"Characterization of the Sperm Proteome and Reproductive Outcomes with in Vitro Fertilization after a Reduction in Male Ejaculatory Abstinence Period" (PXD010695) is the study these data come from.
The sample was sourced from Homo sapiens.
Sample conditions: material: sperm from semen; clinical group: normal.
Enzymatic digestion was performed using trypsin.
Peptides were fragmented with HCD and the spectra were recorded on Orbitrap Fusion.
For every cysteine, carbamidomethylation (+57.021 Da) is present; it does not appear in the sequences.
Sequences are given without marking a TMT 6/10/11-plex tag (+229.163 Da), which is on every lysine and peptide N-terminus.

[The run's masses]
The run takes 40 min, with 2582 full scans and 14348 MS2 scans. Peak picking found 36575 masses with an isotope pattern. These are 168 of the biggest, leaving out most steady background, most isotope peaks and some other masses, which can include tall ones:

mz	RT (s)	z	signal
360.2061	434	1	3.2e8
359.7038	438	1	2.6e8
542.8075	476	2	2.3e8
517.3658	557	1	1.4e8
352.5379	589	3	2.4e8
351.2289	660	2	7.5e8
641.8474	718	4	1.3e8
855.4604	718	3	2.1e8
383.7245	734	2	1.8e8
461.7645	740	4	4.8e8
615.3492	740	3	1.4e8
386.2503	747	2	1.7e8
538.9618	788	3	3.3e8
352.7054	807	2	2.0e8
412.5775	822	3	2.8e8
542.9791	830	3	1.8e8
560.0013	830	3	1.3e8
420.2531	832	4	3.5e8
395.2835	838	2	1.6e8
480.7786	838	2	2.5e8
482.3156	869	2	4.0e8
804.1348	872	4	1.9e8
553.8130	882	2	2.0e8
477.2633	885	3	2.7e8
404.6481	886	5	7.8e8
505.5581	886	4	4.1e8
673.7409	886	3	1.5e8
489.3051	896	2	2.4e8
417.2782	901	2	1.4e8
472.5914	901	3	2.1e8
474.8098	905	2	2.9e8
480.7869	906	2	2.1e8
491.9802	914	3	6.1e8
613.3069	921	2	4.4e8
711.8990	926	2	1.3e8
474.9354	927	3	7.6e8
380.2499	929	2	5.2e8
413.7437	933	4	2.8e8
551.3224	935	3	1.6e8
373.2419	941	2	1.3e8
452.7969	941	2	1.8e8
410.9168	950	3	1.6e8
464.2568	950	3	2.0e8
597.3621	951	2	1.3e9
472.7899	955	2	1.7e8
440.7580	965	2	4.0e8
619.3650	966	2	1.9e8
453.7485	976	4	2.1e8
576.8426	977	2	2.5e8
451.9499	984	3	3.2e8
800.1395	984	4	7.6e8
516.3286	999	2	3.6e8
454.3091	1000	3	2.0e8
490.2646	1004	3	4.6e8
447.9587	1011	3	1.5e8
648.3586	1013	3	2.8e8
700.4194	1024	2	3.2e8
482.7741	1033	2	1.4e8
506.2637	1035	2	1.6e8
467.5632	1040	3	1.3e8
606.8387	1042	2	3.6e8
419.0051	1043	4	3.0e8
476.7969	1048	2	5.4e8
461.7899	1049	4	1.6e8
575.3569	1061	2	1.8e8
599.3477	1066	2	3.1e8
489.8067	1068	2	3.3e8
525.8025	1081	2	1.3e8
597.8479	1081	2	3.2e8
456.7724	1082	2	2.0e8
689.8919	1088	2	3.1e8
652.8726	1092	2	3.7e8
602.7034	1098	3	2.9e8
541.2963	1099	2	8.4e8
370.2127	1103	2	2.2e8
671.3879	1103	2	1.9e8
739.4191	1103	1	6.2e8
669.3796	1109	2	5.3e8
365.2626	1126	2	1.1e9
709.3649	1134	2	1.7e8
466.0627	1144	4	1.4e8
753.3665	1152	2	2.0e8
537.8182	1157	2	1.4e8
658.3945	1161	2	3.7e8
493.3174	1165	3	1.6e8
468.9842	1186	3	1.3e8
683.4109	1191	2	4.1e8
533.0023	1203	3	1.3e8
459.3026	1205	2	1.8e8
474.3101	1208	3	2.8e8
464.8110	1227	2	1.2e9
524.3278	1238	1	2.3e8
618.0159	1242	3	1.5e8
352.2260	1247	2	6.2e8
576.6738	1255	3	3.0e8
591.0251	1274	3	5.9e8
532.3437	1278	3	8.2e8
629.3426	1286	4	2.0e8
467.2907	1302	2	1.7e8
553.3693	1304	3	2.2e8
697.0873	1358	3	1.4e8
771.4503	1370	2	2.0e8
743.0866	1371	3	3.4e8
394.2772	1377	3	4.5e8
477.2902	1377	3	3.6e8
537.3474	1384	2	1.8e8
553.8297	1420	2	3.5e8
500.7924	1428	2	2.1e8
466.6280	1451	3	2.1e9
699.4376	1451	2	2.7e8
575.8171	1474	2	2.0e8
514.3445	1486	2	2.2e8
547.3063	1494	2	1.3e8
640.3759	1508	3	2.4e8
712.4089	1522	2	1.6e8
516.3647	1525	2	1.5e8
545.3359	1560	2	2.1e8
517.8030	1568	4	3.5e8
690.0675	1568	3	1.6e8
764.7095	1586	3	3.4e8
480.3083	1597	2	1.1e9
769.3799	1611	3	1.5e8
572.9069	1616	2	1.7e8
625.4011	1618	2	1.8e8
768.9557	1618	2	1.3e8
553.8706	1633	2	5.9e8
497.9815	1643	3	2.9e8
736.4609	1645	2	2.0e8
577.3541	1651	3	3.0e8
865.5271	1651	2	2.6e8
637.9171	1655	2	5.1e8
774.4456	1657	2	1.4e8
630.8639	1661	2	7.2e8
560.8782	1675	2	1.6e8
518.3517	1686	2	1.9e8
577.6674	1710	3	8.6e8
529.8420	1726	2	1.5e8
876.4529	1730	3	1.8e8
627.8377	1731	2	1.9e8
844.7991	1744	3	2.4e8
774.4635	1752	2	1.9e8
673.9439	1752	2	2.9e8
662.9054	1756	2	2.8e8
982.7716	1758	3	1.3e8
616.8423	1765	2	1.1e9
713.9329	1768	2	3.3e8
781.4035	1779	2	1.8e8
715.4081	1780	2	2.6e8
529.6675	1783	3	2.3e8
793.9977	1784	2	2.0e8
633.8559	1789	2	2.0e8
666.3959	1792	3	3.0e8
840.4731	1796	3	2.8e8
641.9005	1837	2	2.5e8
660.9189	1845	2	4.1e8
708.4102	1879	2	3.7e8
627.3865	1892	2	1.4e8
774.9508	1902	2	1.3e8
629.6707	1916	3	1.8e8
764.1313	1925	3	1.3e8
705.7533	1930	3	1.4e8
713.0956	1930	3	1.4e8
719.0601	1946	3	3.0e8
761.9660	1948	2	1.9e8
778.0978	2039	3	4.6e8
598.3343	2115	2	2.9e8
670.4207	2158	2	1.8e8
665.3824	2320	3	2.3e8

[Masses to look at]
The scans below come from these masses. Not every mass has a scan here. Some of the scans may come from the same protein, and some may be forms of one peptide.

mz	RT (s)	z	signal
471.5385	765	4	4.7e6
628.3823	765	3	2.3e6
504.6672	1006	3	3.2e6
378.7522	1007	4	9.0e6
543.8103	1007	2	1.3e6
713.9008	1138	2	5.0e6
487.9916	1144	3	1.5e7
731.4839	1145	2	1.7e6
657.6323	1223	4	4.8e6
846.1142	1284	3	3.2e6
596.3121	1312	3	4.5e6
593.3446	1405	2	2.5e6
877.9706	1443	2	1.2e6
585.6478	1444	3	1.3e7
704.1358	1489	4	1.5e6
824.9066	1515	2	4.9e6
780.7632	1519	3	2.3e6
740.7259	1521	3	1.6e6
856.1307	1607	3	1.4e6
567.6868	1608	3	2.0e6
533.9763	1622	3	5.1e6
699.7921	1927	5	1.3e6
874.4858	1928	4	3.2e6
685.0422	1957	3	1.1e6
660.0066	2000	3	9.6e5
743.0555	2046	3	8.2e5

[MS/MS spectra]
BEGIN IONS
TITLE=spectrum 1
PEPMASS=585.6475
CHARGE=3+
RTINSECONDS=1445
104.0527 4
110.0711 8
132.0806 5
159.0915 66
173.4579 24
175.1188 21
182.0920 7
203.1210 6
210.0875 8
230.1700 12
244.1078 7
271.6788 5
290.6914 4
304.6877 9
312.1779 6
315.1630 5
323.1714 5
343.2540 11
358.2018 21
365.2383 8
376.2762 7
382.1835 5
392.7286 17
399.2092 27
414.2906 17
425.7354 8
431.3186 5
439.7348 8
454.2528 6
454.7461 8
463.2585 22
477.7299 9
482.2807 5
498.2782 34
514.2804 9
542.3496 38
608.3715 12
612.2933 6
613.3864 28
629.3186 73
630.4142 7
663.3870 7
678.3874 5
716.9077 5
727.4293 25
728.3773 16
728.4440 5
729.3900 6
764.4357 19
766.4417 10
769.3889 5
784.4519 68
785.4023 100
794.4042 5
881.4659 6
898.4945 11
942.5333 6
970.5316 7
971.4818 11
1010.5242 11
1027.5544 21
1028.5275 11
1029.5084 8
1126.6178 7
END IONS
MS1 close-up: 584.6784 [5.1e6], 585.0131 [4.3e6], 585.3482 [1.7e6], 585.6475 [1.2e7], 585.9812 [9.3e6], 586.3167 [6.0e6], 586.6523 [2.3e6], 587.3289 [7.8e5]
Fragment assignments: y1 = 175.1188; y2 = 312.1779; y3 = 399.2092; y4 = 498.2782; y5 = 629.3186; y5^2 = 315.1630; y7 = 785.4023; y8 = 971.4818; b1 = 343.2540; b2 = 414.2906; b3 = 542.3496; b4 = 613.3864; b5 = 727.4293; b6 = 784.4519; b7 = 970.5316; b8 = 1027.5544; b9 = 1126.6178; y3-17 = 382.1835; y5-17 = 612.2933; y8-17^2 = 477.7299; b6-18 = 766.4417; b8-17 = 1010.5242; a7 = 942.5333; internal GW = 244.1078; imm M = 104.0527; imm H = 110.0711; imm W = 159.0915; intact tag = 230.1700
Candidates, best first:
1. LAQANGWGVMVSHR [high, 99%]

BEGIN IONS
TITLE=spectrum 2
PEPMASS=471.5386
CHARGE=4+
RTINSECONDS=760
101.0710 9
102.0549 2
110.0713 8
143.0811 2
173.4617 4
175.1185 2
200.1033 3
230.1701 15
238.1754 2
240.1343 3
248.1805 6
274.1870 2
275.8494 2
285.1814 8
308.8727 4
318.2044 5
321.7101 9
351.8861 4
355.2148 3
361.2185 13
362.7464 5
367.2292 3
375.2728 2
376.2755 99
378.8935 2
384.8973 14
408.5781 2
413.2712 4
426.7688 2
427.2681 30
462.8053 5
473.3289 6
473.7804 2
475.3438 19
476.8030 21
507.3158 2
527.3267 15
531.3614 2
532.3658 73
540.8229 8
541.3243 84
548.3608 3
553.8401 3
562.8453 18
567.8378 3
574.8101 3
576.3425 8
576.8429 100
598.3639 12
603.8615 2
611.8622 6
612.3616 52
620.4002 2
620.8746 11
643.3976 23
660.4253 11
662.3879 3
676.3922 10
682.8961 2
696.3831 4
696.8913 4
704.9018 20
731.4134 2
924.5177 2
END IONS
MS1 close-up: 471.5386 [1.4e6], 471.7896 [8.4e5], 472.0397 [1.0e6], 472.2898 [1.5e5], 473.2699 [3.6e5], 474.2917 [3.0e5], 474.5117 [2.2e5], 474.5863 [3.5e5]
Fragment assignments: y1 = 376.2755; y2 = 475.3438; y2^2 = 238.1754; y3 = 532.3658; y4 = 660.4253; b1 = 367.2292; b2^2 = 362.7464; b3^2 = 427.2681; b3^3 = 285.1814; b4^2 = 476.8030; b4^3 = 318.2044; b5^2 = 541.3243; b5^3 = 361.2185; b6^2 = 576.8429; b6^3 = 384.8973; b7^2 = 612.3616; b7^3 = 408.5781; b8^2 = 676.3922; b9^2 = 704.9018; y4-17 = 643.3976; b6-18^2 = 567.8378; b9-17^2 = 696.3831; internal AA = 143.0811; internal AQ = 200.1033; imm Q = 101.0710; imm E = 102.0549; imm H = 110.0713; intact tag = 230.1701; b9-17^2 13C = 696.8913
Candidates, best first:
1. HKEVEAAQGVK [high, 99%]

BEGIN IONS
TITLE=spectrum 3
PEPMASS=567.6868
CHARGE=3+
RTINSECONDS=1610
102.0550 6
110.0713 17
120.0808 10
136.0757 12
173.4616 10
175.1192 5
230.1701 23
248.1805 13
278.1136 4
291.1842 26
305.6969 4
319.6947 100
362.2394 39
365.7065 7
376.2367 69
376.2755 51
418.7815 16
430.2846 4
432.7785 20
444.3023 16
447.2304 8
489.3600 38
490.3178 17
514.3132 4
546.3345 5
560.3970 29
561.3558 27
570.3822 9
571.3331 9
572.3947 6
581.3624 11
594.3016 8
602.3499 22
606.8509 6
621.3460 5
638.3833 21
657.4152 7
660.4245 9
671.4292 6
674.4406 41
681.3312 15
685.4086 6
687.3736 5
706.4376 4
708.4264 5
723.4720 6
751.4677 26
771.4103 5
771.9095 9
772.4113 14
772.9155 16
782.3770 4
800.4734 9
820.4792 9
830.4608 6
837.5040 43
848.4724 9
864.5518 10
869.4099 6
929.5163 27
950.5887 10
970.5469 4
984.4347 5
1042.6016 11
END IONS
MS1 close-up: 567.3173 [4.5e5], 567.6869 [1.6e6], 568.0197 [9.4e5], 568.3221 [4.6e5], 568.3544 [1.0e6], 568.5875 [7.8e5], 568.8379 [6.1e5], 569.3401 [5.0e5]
Fragment assignments: y1 = 376.2755; y2 = 489.3600; y3 = 560.3970; y4 = 674.4406; y5 = 837.5040; y6 = 950.5887; b2 = 444.3023; b3 = 581.3624; b3^2 = 291.1842; b4 = 638.3833; b4^2 = 319.6947; b5 = 751.4677; b5^2 = 376.2367; b6 = 864.5518; b6^2 = 432.7785; b7^2 = 514.3132; b8^2 = 571.3331; b9^2 = 606.8509; y4-17 = 657.4152; y5-17 = 820.4792; a5 = 723.4720; internal YN = 278.1136; imm H = 110.0713; imm Y = 136.0757; intact tag = 230.1701
Candidates, best first:
1. TIHGLIYNALK [high, 99%]
Another precursor seems to contribute: FPQLDSTSFANSR, 3+, precursor 566.96. Ions: y1 = 175.1192; y4 = 447.2304; y5 = 594.3016; b3 = 602.3499; y6 = 681.3312; y7 = 782.3770; b5 = 830.4608; y8 = 869.4099; y9 = 984.4347

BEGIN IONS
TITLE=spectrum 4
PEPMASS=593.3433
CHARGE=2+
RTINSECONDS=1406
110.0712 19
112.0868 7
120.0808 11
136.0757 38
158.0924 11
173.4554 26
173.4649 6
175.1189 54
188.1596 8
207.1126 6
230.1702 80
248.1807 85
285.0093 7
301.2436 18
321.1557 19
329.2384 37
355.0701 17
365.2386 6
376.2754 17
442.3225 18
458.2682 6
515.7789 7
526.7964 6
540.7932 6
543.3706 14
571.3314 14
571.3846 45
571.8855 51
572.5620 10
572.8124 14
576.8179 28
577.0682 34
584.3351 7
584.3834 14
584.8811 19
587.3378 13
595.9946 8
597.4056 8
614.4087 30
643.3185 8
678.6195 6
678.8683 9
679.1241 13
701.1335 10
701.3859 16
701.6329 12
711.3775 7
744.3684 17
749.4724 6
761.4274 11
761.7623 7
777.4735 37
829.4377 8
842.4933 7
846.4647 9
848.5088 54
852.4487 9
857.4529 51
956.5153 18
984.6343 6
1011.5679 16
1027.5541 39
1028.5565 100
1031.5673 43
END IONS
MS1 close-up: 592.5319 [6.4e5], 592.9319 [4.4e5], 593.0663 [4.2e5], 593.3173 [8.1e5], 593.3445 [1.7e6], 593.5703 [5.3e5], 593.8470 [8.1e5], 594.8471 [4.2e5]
Fragment assignments: y1 = 175.1189; y5 = 643.3185; y6 = 744.3684; y7 = 857.4529; b1 = 329.2384; b2 = 442.3225; b3 = 543.3706; b4 = 614.4087; b5 = 777.4735; b6 = 848.5088; b7 = 1011.5679; y1-17 = 158.0924; y2-17 = 321.1557; a1 = 301.2436; a5 = 749.4724; precursor-18^2 = 584.3351; imm R-17 = 112.0868; imm Y = 136.0757; intact tag = 230.1702
Candidates, best first:
1. VLTAYAYR [high, 99%]

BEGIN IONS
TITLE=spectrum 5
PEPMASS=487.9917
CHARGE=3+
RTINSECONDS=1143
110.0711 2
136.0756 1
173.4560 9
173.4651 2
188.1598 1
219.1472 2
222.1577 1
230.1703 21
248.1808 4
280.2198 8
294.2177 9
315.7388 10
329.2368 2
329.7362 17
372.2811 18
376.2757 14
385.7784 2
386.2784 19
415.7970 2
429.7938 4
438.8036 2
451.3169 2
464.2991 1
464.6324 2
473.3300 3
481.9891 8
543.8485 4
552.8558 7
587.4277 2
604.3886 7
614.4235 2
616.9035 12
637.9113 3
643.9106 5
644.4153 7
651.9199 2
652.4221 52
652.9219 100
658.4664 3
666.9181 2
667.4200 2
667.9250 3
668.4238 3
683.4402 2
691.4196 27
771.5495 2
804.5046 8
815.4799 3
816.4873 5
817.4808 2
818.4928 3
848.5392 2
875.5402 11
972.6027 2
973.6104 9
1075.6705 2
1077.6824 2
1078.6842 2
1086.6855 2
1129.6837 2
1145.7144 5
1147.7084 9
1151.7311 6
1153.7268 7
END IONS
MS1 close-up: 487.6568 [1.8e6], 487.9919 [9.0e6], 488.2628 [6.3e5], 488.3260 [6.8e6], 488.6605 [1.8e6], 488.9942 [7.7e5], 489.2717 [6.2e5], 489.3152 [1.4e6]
Fragment assignments: y1 = 376.2757; y3 = 604.3886; y4 = 691.4196; y5 = 804.5046; y6 = 875.5402; b1 = 587.4277; b1^2 = 294.2177; b2 = 658.4664; b2^2 = 329.7362; b3 = 771.5495; b3^2 = 386.2784; b4^2 = 429.7938; b5 = 973.6104; b6 = 1086.6855; b6^2 = 543.8485; precursor-18^3 = 481.9891; intact tag = 230.1703
Candidates, best first:
1. KAISDLK [high, 99%]

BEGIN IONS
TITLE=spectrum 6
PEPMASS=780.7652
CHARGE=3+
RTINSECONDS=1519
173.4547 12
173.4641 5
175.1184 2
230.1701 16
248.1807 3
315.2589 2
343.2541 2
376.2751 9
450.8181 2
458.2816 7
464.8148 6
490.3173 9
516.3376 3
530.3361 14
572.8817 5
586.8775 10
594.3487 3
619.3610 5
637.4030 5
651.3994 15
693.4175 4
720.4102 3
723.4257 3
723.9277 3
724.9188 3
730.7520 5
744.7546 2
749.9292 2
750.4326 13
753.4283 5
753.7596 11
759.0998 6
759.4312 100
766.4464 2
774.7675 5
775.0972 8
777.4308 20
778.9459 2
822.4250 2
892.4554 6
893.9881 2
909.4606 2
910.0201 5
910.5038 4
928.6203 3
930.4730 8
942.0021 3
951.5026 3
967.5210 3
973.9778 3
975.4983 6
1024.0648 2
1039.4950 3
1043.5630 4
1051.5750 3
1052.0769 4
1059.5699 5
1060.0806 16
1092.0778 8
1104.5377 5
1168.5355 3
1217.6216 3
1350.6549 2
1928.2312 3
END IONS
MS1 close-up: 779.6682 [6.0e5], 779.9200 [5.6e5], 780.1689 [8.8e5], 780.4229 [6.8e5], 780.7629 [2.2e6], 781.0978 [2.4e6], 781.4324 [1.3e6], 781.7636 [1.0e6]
Fragment assignments: y1 = 376.2751; y2 = 490.3173; y3 = 619.3610; y4 = 720.4102; y5 = 777.4308; y6 = 892.4554; y7 = 1039.4950; y8 = 1168.5355; y12^2 = 942.0021; b1 = 343.2541; b2 = 458.2816; b4 = 928.6203; b4^2 = 464.8148; b5^2 = 530.3361; b6^2 = 586.8775; b7^2 = 651.3994; b8^2 = 724.9188; y7-64 = 975.4983; y8-64 = 1104.5377; y9-64 = 1217.6216; a1 = 315.2589; precursor-64^3 = 759.4312; precursor-18^3 = 774.7675; intact tag = 230.1701; precursor-18^3 13C = 775.0972
Candidates, best first:
1. IDKLMIEM[Oxidation]DGTENK [high, 99%]

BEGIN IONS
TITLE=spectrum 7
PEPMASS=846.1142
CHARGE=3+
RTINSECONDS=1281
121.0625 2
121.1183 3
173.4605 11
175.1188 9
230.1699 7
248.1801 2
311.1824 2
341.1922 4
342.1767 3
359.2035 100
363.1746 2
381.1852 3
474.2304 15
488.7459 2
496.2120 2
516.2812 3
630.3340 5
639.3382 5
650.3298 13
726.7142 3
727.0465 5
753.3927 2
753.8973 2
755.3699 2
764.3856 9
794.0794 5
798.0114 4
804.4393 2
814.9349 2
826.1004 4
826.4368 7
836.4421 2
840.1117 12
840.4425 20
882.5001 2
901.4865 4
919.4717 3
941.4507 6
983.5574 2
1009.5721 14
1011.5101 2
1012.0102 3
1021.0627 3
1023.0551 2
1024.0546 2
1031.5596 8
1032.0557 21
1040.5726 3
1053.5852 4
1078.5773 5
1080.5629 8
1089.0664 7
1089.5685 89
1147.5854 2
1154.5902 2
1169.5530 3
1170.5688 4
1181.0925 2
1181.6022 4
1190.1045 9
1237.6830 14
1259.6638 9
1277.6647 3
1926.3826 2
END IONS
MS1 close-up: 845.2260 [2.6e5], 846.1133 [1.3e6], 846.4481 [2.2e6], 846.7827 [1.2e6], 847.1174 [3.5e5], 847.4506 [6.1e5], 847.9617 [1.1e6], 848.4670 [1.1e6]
Fragment assignments: y1 = 175.1188; y3 = 359.2035; y4 = 474.2304; y9 = 1277.6647; y9^2 = 639.3382; y11^2 = 753.3927; b5 = 1031.5596; b5^2 = 516.2812; b7 = 1259.6638; b7^2 = 630.3340; b9^2 = 882.5001; b12^2 = 1032.0557; b13^2 = 1089.5685; b15^2 = 1181.6022; y3-18 = 341.1922; y3-17 = 342.1767; b12-18^2 = 1023.0551; b13-18^2 = 1080.5629; precursor-18^3 = 840.1117; precursor-17^3 = 840.4425; intact tag = 230.1699; y11^2 13C = 753.8973
Candidates, best first:
1. SGKYDLDFKSPDDPSR with a sodium ion in place of a proton (+21.982 Da) (unlocalised) [low, 40%]

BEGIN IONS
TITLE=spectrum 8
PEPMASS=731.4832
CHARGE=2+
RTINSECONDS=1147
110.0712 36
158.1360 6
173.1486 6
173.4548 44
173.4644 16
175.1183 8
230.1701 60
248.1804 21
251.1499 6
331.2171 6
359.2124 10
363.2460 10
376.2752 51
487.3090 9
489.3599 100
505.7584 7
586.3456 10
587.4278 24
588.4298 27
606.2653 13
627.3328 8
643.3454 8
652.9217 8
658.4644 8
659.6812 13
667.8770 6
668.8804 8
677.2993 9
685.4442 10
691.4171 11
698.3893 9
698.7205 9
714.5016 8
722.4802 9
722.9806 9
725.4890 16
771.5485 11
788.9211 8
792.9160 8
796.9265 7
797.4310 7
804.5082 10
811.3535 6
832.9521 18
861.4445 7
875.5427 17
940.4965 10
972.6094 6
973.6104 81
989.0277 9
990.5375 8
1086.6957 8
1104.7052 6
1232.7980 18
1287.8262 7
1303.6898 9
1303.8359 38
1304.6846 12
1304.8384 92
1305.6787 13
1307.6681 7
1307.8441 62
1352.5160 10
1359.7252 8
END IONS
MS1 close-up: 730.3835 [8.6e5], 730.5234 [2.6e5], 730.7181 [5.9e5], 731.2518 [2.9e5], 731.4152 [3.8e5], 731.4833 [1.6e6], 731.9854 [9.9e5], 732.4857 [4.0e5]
The same neutral mass as scan 5, in a different charge state and at about the same time. Shared peaks include that scan's b2, b3, b5, b6, y1, y4, y5 and y6.
Fragment assignments: y1 = 376.2752; y2 = 489.3599; y4 = 691.4171; y5 = 804.5082; y6 = 875.5427; b1 = 587.4278; b2 = 658.4644; b3 = 771.5485; b5 = 973.6104; b5^2 = 487.3090; b6 = 1086.6957; precursor-18^2 = 722.4802; precursor-17^2 = 722.9806; intact tag = 230.1701
Candidates, best first:
1. KAISDLK [fairly high, 95%]

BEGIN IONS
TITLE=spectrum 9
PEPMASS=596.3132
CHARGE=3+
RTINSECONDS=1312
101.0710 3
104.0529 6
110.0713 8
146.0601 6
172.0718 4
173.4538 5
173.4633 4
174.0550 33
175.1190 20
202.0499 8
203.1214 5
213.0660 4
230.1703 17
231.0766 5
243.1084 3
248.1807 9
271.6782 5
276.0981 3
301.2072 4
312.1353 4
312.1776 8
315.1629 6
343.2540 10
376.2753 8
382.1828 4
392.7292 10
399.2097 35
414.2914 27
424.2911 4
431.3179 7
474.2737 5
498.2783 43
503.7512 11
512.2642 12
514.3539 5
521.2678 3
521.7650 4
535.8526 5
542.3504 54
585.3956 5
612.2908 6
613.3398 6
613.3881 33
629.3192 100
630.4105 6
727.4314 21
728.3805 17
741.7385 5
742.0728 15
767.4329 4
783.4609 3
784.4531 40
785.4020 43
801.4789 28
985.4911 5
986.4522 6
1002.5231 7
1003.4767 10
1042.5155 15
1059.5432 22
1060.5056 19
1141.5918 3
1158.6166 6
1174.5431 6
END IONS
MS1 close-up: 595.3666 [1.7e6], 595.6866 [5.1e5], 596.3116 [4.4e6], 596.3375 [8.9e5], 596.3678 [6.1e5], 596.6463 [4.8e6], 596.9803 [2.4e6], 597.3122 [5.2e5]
Against scan 1, this peptide measures about 32.00 Da heavier. Shared peaks include scan 1's b6, y1, y2, y3, y4, y5, y5^2 and y7. Moved by the same mass: that scan's b7 to 1002.5231, b8 to 1059.5432, b9 to 1158.6166, y8 to 1003.4767.
Fragment assignments: y1 = 175.1190; y2 = 312.1776; y3 = 399.2097; y4 = 498.2783; y5 = 629.3192; y5^2 = 315.1629; y6 = 728.3805; y7 = 785.4020; y8 = 1003.4767; y9 = 1060.5056; y10 = 1174.5431; b1 = 343.2540; b2 = 414.2914; b3 = 542.3504; b4 = 613.3881; b5 = 727.4314; b6 = 784.4531; b7 = 1002.5231; b8 = 1059.5432; b9 = 1158.6166; y3-17 = 382.1828; y5-17 = 612.2908; y8-17 = 986.4522; b7-17 = 985.4911; b8-17 = 1042.5155; b9-17 = 1141.5918; a3 = 514.3539; a4 = 585.3956; internal NG = 172.0718; internal ANG = 243.1084; internal GW[Dioxidation] = 276.0981; imm Q = 101.0710; imm M = 104.0529; imm H = 110.0713; intact tag = 230.1703
Candidates, best first:
1. LAQANGW[Dioxidation]GVMVSHR [fairly high, 90%]

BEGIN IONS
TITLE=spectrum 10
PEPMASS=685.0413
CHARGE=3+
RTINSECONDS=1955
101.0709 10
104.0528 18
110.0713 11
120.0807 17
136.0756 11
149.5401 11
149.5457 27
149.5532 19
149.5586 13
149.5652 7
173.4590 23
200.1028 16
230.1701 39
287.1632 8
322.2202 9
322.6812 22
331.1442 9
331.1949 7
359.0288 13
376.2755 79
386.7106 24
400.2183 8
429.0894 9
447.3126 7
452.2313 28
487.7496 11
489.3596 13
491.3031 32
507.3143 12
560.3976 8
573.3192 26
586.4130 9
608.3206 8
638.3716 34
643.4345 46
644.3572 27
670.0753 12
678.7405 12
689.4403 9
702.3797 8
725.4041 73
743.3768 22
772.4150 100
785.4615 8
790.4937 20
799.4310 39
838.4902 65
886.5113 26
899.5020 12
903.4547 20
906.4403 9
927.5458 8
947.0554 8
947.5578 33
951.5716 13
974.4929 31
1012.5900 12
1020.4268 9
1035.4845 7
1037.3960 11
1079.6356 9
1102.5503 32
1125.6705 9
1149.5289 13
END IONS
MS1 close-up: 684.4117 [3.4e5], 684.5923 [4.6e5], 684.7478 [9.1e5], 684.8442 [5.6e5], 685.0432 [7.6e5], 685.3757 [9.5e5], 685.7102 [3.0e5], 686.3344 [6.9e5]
Fragment assignments: y1 = 376.2755; y2 = 491.3031; y3 = 638.3716; y4 = 725.4041; y5 = 838.4902; y6 = 951.5716; y7 = 1079.6356; b4 = 573.3192; b5 = 644.3572; b6 = 772.4150; b7 = 903.4547; b8 = 974.4929; b9 = 1102.5503; internal AQ = 200.1028; internal AQM = 331.1442; imm Q = 101.0709; imm M = 104.0528; imm F = 120.0807; intact tag = 230.1701
Candidates, best first:
1. GNTAAQMAQILSFN[Deamidated]K [high, 99%]

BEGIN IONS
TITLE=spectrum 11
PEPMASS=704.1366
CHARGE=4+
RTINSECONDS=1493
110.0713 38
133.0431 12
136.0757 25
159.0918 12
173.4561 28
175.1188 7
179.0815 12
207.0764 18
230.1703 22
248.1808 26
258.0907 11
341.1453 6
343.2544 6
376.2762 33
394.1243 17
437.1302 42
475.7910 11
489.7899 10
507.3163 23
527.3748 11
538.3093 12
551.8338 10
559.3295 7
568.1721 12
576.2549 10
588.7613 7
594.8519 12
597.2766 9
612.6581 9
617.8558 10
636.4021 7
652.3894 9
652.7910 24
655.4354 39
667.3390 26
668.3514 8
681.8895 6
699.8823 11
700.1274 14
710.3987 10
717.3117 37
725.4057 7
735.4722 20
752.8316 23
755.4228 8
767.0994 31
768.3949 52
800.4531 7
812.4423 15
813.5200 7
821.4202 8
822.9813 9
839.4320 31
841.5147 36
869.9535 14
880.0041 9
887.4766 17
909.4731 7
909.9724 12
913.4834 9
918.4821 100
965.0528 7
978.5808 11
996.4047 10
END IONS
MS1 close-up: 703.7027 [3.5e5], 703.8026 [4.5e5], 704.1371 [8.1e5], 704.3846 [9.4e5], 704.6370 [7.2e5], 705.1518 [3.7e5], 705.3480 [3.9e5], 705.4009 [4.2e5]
Fragment assignments: y1 = 376.2762; y6^2 = 617.8558; y7^2 = 681.8895; y8^2 = 755.4228; y9^2 = 812.4423; y10^2 = 869.9535; y11^2 = 918.4821; y11^3 = 612.6581; b1 = 343.2544; b3 = 527.3748; b4 = 655.4354; b5 = 841.5147; b6 = 978.5808; b6^2 = 489.7899; y5-18^2 = 551.8338; y11-18^2 = 909.4731; y11-17^2 = 909.9724; a5 = 813.5200; precursor-17^4 = 699.8823; imm H = 110.0713; imm W = 159.0918; intact tag = 230.1703; precursor-17^4 13C = 700.1274
Candidates, best first:
1. LALQWHPDNFQNEEEKK [high, 99%]

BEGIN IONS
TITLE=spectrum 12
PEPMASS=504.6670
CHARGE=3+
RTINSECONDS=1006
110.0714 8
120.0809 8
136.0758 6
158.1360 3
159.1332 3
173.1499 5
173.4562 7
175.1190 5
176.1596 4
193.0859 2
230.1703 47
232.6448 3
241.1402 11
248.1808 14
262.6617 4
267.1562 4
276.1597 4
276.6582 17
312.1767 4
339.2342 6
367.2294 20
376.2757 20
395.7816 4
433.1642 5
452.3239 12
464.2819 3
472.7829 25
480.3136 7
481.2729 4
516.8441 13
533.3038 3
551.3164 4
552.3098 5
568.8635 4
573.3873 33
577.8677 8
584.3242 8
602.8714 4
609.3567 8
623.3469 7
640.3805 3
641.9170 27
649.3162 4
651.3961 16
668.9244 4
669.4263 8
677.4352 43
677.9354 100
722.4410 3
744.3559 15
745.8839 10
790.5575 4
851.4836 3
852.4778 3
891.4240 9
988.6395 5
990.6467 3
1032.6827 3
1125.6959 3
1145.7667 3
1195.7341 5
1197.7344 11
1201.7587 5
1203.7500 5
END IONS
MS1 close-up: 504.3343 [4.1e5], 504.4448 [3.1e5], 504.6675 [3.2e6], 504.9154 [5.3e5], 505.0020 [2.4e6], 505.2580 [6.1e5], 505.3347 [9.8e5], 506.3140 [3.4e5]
Fragment assignments: y1 = 376.2757; y3 = 790.5575; y3^2 = 395.7816; y4^2 = 452.3239; y5 = 1032.6827; y5^2 = 516.8441; y6 = 1145.7667; y6^2 = 573.3873; b1 = 367.2294; b2 = 480.3136; b3 = 609.3567; b4 = 722.4410; b6^2 = 568.8635; a1 = 339.2342; imm H = 110.0714; intact tag = 230.1703
Candidates, best first:
1. HLELGKK [high, 99%]

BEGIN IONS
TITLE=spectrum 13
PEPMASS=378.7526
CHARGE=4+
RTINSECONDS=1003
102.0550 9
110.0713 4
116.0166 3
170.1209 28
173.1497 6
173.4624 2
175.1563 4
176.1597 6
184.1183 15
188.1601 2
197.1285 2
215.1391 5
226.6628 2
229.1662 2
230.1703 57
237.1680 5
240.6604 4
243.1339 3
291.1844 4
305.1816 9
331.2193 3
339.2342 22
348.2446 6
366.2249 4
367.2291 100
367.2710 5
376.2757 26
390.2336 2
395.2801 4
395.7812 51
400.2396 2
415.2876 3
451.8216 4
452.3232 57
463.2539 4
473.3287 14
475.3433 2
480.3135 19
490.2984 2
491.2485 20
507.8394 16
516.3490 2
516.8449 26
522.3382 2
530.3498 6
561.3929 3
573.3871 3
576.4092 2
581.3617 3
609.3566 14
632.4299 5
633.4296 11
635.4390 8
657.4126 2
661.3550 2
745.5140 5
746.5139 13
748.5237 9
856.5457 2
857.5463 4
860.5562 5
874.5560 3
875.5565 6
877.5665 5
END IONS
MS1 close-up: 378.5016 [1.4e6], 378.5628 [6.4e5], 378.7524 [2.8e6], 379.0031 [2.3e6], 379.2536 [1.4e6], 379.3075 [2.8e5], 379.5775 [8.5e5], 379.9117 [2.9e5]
The same neutral mass as scan 12, at another charge and at about the same time. The peaks in common include scan 12's b1, b2, b3, y1, y3^2, y4^2, y5^2 and y6^2.
Fragment assignments: y1 = 376.2757; y2^2 = 367.2710; y3^2 = 395.7812; y4^2 = 452.3232; y5^2 = 516.8449; y6^2 = 573.3871; b1 = 367.2291; b1^2 = 184.1183; b2 = 480.3135; b2^2 = 240.6604; b3 = 609.3566; b3^2 = 305.1816; b5^2 = 390.2336; y5-18^2 = 507.8394; a1 = 339.2342; a3 = 581.3617; internal LE-28 = 215.1391; internal LE = 243.1339; internal GK = 415.2876; internal ELGK = 657.4126; imm E = 102.0550; imm H = 110.0713; intact tag = 230.1703
Candidates, best first:
1. HLELGKK [high, 99%]

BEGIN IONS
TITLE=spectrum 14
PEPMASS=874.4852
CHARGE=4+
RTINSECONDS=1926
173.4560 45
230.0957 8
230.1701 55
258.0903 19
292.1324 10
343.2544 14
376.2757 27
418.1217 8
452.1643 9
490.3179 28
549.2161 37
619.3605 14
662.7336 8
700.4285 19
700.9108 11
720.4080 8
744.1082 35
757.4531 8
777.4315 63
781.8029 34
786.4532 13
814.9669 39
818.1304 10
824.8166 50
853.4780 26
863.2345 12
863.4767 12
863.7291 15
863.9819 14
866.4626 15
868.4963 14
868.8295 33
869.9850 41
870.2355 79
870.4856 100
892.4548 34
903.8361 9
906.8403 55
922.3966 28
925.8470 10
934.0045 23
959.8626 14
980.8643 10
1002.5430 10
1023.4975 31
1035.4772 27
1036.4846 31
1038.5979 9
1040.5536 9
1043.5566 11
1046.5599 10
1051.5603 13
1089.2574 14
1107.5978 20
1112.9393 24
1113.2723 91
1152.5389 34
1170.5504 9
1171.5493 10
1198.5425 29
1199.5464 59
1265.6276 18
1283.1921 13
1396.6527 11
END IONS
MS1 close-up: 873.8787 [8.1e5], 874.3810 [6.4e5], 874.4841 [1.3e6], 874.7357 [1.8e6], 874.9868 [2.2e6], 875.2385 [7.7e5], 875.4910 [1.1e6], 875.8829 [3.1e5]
Relative to scan 6, this peptide measures about 1154.64 Da heavier. Recurring here: scan 6's b1, y1, y2, y3, y4, y5 and y6.
Fragment assignments: y1 = 376.2757; y2 = 490.3179; y3 = 619.3605; y4 = 720.4080; y5 = 777.4315; y6 = 892.4548; y7 = 1023.4975; y8 = 1152.5389; y9 = 1265.6276; y10 = 1396.6527; y12^2 = 934.0045; y15^3 = 818.1304; y17^3 = 903.8361; y21^3 = 1051.5603; b1 = 343.2544; b5 = 786.4532; b7 = 1043.5566; b8^2 = 700.9108; b9^2 = 757.4531; b10^2 = 814.9669; b11^3 = 662.7336; b12^3 = 700.4285; b13^3 = 744.1082; b14^3 = 781.8029; b15^3 = 824.8166; b16^3 = 868.4963; b17^3 = 906.8403; b18^3 = 925.8470; b20^3 = 1002.5430; b21^3 = 1040.5536; precursor-18^4 = 869.9850; precursor-17^4 = 870.2355; intact tag = 230.1701; b16^3 13C = 868.8295; precursor-17^4 13C = 870.4856
Candidates, best first:
1. LNVTEQEKIDKLMIEMDGTENK [high, 99%]

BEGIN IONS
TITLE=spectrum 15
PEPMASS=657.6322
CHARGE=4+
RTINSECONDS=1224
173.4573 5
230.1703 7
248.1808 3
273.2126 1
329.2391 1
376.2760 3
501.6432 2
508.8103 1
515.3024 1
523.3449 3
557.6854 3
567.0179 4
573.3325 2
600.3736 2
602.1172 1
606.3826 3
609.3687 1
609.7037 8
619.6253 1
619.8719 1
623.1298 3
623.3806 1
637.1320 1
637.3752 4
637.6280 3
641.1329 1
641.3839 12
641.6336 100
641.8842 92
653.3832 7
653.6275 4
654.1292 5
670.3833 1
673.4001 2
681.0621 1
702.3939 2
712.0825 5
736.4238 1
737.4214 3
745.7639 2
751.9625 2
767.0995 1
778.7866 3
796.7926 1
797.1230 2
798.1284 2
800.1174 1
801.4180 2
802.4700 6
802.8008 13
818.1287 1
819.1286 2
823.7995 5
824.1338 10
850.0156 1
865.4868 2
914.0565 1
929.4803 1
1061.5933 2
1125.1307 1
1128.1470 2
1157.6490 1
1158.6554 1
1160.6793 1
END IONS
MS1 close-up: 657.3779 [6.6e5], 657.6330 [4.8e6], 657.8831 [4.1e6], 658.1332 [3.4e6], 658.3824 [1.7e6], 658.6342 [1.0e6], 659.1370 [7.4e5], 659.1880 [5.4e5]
Fragment assignments: y1 = 376.2760; y2 = 523.3449; y3 = 670.3833; y4 = 801.4180; y5 = 929.4803; y13^3 = 767.0995; b1 = 329.2391; b5^2 = 508.8103; b6^2 = 573.3325; b7^2 = 751.9625; b7^3 = 501.6432; b9^2 = 850.0156; b9^3 = 567.0179; b10^2 = 914.0565; b10^3 = 609.7037; b11^3 = 653.3832; b12^3 = 702.3939; y3-64 = 606.3826; y4-64 = 737.4214; y5-64 = 865.4868; precursor-64^4 = 641.6336; intact tag = 230.1703; precursor-64^4 13C = 641.8842
Candidates, best first:
1. VSKNEEKPVQMM[Oxidation]FK [fairly high, 85%]

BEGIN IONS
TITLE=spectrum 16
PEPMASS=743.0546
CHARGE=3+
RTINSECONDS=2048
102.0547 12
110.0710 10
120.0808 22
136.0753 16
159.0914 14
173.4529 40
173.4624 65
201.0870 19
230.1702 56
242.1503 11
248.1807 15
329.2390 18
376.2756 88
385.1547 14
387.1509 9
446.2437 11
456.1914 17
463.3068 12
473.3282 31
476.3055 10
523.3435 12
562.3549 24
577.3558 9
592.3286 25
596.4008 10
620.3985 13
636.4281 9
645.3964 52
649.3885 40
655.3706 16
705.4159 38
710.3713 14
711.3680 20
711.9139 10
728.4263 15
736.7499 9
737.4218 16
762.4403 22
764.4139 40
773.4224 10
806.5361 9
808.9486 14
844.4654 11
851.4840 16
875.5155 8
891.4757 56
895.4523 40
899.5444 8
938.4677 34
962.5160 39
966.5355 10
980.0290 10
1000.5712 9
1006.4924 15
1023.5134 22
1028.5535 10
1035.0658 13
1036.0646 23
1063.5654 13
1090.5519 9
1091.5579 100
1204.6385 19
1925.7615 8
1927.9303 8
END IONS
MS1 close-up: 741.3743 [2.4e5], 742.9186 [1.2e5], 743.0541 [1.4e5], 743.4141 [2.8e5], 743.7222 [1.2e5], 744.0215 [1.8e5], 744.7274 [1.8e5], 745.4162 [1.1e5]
Fragment assignments: y1 = 376.2756; y2 = 562.3549; y3 = 649.3885; y4 = 764.4139; y5 = 895.4523; y6 = 1023.5134; b3 = 592.3286; b4 = 705.4159; b5 = 762.4403; b6 = 891.4757; b7 = 962.5160; b8 = 1091.5579; b9 = 1204.6385; y6-17 = 1006.4924; a8 = 1063.5654; internal EA = 201.0870; internal IQ = 242.1503; internal GEAE = 387.1509; imm E = 102.0547; imm F = 120.0808; imm W = 159.0914; intact tag = 230.1702
Candidates, best first:
1. NTFLGEAEIQMDSWK [high, 99%]

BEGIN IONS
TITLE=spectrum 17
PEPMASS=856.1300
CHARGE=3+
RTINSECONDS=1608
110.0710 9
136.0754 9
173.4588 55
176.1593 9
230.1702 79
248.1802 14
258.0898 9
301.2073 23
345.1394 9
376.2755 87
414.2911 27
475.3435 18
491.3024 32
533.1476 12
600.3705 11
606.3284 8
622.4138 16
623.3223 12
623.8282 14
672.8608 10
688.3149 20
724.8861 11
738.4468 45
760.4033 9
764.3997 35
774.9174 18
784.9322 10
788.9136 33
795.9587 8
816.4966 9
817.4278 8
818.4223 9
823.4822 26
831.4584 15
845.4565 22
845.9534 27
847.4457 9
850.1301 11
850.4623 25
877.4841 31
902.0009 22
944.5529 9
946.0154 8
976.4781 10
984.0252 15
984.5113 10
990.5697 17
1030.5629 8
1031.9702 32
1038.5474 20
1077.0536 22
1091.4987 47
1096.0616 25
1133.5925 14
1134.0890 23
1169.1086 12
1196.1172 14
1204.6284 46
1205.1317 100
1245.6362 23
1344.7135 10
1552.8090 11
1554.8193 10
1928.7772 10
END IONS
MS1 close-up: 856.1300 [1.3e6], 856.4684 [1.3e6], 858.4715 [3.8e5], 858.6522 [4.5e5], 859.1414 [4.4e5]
Fragment assignments: y1 = 376.2755; y2 = 491.3024; y3 = 606.3284; y5 = 764.3997; y6 = 877.4841; y7 = 990.5697; y9^2 = 738.4468; y10^2 = 795.9587; y14^2 = 1077.0536; y15^2 = 1133.5925; b1 = 301.2073; b2 = 414.2911; b3 = 600.3705; b4 = 760.4033; b6 = 976.4781; b7 = 1091.4987; b8^2 = 724.8861; b9^2 = 788.9136; b10^2 = 845.4565; b11^2 = 902.0009; b14^2 = 1038.5474; b15^2 = 1096.0616; precursor-18^3 = 850.1301; precursor-17^3 = 850.4623; intact tag = 230.1702; b10^2 13C = 845.9534; y15^2 13C = 1134.0890
Candidates, best first:
1. ALWCSEDKQILSADDK [high, 99%]

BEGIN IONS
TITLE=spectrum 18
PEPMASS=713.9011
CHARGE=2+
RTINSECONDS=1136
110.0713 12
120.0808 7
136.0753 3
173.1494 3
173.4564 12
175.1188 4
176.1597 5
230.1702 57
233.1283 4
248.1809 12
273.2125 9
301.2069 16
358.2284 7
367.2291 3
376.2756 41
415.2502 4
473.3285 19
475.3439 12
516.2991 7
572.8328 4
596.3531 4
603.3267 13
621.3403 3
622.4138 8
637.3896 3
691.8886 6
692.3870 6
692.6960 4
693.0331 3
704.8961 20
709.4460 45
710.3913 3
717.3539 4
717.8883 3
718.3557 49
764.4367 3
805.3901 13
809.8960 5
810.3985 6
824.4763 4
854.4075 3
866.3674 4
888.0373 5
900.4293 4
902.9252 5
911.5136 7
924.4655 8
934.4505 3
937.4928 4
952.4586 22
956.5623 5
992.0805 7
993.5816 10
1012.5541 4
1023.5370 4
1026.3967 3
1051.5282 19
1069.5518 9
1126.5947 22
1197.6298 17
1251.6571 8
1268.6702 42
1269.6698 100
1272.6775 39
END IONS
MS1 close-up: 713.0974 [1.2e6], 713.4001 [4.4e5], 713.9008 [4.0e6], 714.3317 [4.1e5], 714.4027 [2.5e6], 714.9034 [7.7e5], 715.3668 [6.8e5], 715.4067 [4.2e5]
Fragment assignments: y1 = 376.2756; y2 = 475.3439; y3 = 622.4138; y4 = 709.4460; y5 = 824.4763; y6 = 911.5136; y7 = 1012.5541; y9 = 1126.5947; b1 = 301.2069; b2 = 358.2284; b3 = 415.2502; b4 = 516.2991; b5 = 603.3267; b6 = 718.3557; b7 = 805.3901; b8 = 952.4586; b9 = 1051.5282; b8-18 = 934.4505; a1 = 273.2125; a8 = 924.4655; a9 = 1023.5370; precursor-18^2 = 704.8961; imm F = 120.0808; intact tag = 230.1702
Candidates, best first:
1. AGGTSDSFVK [high, 99%]

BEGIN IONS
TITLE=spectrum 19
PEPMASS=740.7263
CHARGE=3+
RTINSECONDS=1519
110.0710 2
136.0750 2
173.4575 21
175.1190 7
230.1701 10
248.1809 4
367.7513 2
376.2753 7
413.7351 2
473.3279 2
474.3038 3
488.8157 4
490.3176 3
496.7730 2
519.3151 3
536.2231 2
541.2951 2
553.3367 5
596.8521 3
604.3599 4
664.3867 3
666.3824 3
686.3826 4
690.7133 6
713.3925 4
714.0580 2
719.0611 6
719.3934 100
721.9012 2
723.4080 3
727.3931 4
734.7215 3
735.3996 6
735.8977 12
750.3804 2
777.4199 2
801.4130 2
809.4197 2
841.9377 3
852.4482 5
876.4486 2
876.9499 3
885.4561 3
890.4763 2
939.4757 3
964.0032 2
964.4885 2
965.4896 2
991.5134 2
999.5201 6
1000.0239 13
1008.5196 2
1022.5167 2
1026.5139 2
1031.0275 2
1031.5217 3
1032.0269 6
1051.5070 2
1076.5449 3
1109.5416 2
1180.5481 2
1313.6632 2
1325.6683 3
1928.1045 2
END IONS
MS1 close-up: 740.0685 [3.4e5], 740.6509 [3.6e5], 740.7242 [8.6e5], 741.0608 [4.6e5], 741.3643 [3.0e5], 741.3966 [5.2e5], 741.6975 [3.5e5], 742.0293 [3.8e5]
Fragment assignments: y1 = 175.1190; y4 = 474.3038; y6 = 750.3804; b2^2 = 367.7513; b4^2 = 488.8157; b5^2 = 553.3367; b6^2 = 596.8521; b8^2 = 735.8977; b9^2 = 809.4197; y6-64 = 686.3826; y7-64 = 801.4130; y9-64 = 1051.5070; y10-64 = 1180.5481; precursor-64^3 = 719.3934; precursor-18^3 = 734.7215; imm Y = 136.0750; intact tag = 230.1701
Candidates, best first:
1. FKLEESYDM[Oxidation]ESVLR [fairly high, 90%]
Another precursor seems to contribute: FAAFGESSSSGTEMNNK, 3+, precursor 741.36. Ions: y1 = 376.2753; y2 = 490.3176; b3 = 519.3151; y3 = 604.3599; b4 = 666.3824; b5 = 723.4080; y4 = 735.3996; b6 = 852.4482; b7 = 939.4757; y6 = 965.4896; y7 = 1022.5167; b8 = 1026.5139; y8 = 1109.5416

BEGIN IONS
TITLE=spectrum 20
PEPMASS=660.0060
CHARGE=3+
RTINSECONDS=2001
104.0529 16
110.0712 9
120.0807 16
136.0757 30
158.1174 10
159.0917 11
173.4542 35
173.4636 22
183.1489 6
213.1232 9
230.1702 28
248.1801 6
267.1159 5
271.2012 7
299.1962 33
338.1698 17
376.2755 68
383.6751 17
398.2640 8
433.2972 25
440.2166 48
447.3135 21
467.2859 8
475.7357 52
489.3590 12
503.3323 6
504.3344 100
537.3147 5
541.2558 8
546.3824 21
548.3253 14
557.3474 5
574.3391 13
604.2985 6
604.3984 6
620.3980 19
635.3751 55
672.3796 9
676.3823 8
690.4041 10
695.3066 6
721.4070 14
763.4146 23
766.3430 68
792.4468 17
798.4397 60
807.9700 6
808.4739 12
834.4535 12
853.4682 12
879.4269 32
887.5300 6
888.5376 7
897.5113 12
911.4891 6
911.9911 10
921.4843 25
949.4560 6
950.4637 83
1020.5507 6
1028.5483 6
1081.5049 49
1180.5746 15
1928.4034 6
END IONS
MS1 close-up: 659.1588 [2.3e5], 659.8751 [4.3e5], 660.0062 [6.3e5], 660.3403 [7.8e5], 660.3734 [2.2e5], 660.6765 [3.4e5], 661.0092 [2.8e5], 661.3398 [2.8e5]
Fragment assignments: y1 = 376.2755; y2 = 447.3135; y3 = 504.3344; y4 = 635.3751; y5 = 798.4397; y6 = 897.5113; y7 = 1028.5483; b4 = 695.3066; b5 = 766.3430; b6 = 879.4269; b7 = 950.4637; b8 = 1081.5049; b9 = 1180.5746; imm M = 104.0529; imm Y = 136.0757; intact tag = 230.1702
Candidates, best first:
1. SMSCALAMVYMGAK [high, 99%]

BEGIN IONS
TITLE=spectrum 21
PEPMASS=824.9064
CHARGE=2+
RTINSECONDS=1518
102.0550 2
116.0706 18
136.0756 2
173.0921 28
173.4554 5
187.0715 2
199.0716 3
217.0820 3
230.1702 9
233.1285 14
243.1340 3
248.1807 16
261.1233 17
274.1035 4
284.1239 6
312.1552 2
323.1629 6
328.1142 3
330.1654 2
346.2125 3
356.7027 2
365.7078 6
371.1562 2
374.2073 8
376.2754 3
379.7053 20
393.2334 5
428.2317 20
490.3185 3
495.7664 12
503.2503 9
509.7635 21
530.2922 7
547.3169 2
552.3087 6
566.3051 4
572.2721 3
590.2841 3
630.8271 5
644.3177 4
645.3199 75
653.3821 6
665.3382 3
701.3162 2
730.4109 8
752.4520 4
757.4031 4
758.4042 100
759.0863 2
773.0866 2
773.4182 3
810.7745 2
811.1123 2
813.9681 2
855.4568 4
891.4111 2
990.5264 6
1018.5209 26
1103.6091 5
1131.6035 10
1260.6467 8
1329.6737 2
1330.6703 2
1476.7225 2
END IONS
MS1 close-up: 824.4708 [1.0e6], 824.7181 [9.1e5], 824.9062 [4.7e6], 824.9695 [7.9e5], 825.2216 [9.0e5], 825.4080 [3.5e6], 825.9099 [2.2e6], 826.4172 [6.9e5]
Fragment assignments: y1 = 116.0706; y2 = 173.0921; y8 = 891.4111; b1 = 393.2334; b2 = 530.2922; b3 = 645.3199; b4 = 758.4042; b5 = 855.4568; b6 = 1018.5209; b6^2 = 509.7635; b7 = 1131.6035; b7^2 = 566.3051; b8 = 1260.6467; b8^2 = 630.8271; b10 = 1476.7225; y3-18 = 284.1239; y4-18 = 371.1562; b9-18 = 1329.6737; b9-18^2 = 665.3382; a4 = 730.4109; a6 = 990.5264; a7 = 1103.6091; internal EG = 187.0715; internal ES-18 = 199.0716; internal ES = 217.0820; internal PY-28 = 233.1285; internal IE = 243.1340; internal PY = 261.1233; internal SEG = 274.1035; internal IES-18 = 312.1552; internal IES = 330.1654; internal IPY = 374.2073; internal PYIE = 503.2503; internal PYIES = 590.2841; imm E = 102.0550; imm Y = 136.0756; intact tag = 230.1702; b9-18 13C = 1330.6703
Candidates, best first:
1. YHDIPYIESEGP [high, 99%]

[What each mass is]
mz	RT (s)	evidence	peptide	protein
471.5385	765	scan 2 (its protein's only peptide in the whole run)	HKEVEAAQGVK	EIF5B (rests on one peptide)
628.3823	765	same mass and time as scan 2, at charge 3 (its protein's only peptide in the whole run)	HKEVEAAQGVK	EIF5B (rests on one peptide)
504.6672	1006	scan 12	HLELGKK	DNAJC3
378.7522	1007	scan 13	HLELGKK	DNAJC3
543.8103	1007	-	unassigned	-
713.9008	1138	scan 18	AGGTSDSFVK	SYTL4
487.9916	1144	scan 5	KAISDLK	DNAJC3
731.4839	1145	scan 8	KAISDLK	DNAJC3
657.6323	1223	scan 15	VSKNEEKPVQMM[Oxidation]FK	SERPINB6
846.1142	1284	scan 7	SGKYDLDFKSPDDPSR, carrying a sodium ion in place of a proton (+21.982 Da) at an undetermined site (only a guess)	ENO1, if the peptide is right
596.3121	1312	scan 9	LAQANGW[Dioxidation]GVMVSHR	ENO1
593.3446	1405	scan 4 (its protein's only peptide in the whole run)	VLTAYAYR	TBC1D8B (rests on one peptide)
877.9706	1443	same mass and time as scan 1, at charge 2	LAQANGWGVMVSHR	ENO1
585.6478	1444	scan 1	LAQANGWGVMVSHR	ENO1
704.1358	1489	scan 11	LALQWHPDNFQNEEEKK	DNAJC3
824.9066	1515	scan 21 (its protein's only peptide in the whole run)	YHDIPYIESEGP	C2orf88 (rests on one peptide)
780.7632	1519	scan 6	IDKLMIEM[Oxidation]DGTENK	ENO1
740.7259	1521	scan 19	FKLEESYDM[Oxidation]ESVLR	SERPINB6
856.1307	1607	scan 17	ALWCSEDKQILSADDK	STRAP
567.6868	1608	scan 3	TIHGLIYNALK	PPP2R5D (or a close relative)
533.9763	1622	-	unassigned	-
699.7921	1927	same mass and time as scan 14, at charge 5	LNVTEQEKIDKLMIEMDGTENK	ENO1
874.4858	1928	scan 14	LNVTEQEKIDKLMIEMDGTENK	ENO1
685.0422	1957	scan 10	GNTAAQMAQILSFN[Deamidated]K	SERPINB6
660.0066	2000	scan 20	SMSCALAMVYMGAK	SERPINB6
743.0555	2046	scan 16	NTFLGEAEIQMDSWK	SYTL4

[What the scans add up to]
- Scans 1, 6, 9 and 14: 3 peptides of Alpha-enolase (ENO1, P06733). These scans cover residues 82-103 and 359-372 of its 434 residues. Scan 7 may belong here too.
- Scans 5, 8, 11, 12 and 13: 3 peptides of DnaJ homolog subfamily C member 3 (DNAJC3, Q13217). These scans cover residues 40-46, 206-212 and 417-433 of its 504 residues.
- Scans 10, 15, 19 and 20: 4 peptides of Serpin B6 (SERPINB6, P35237). These scans cover residues 33-61, 189-202 and 274-287 of its 376 residues.
- Scans 16 and 18: 2 peptides of Synaptotagmin-like protein 4 (SYTL4, Q96C24). These scans cover residues 455-469 and 543-552 of its 671 residues.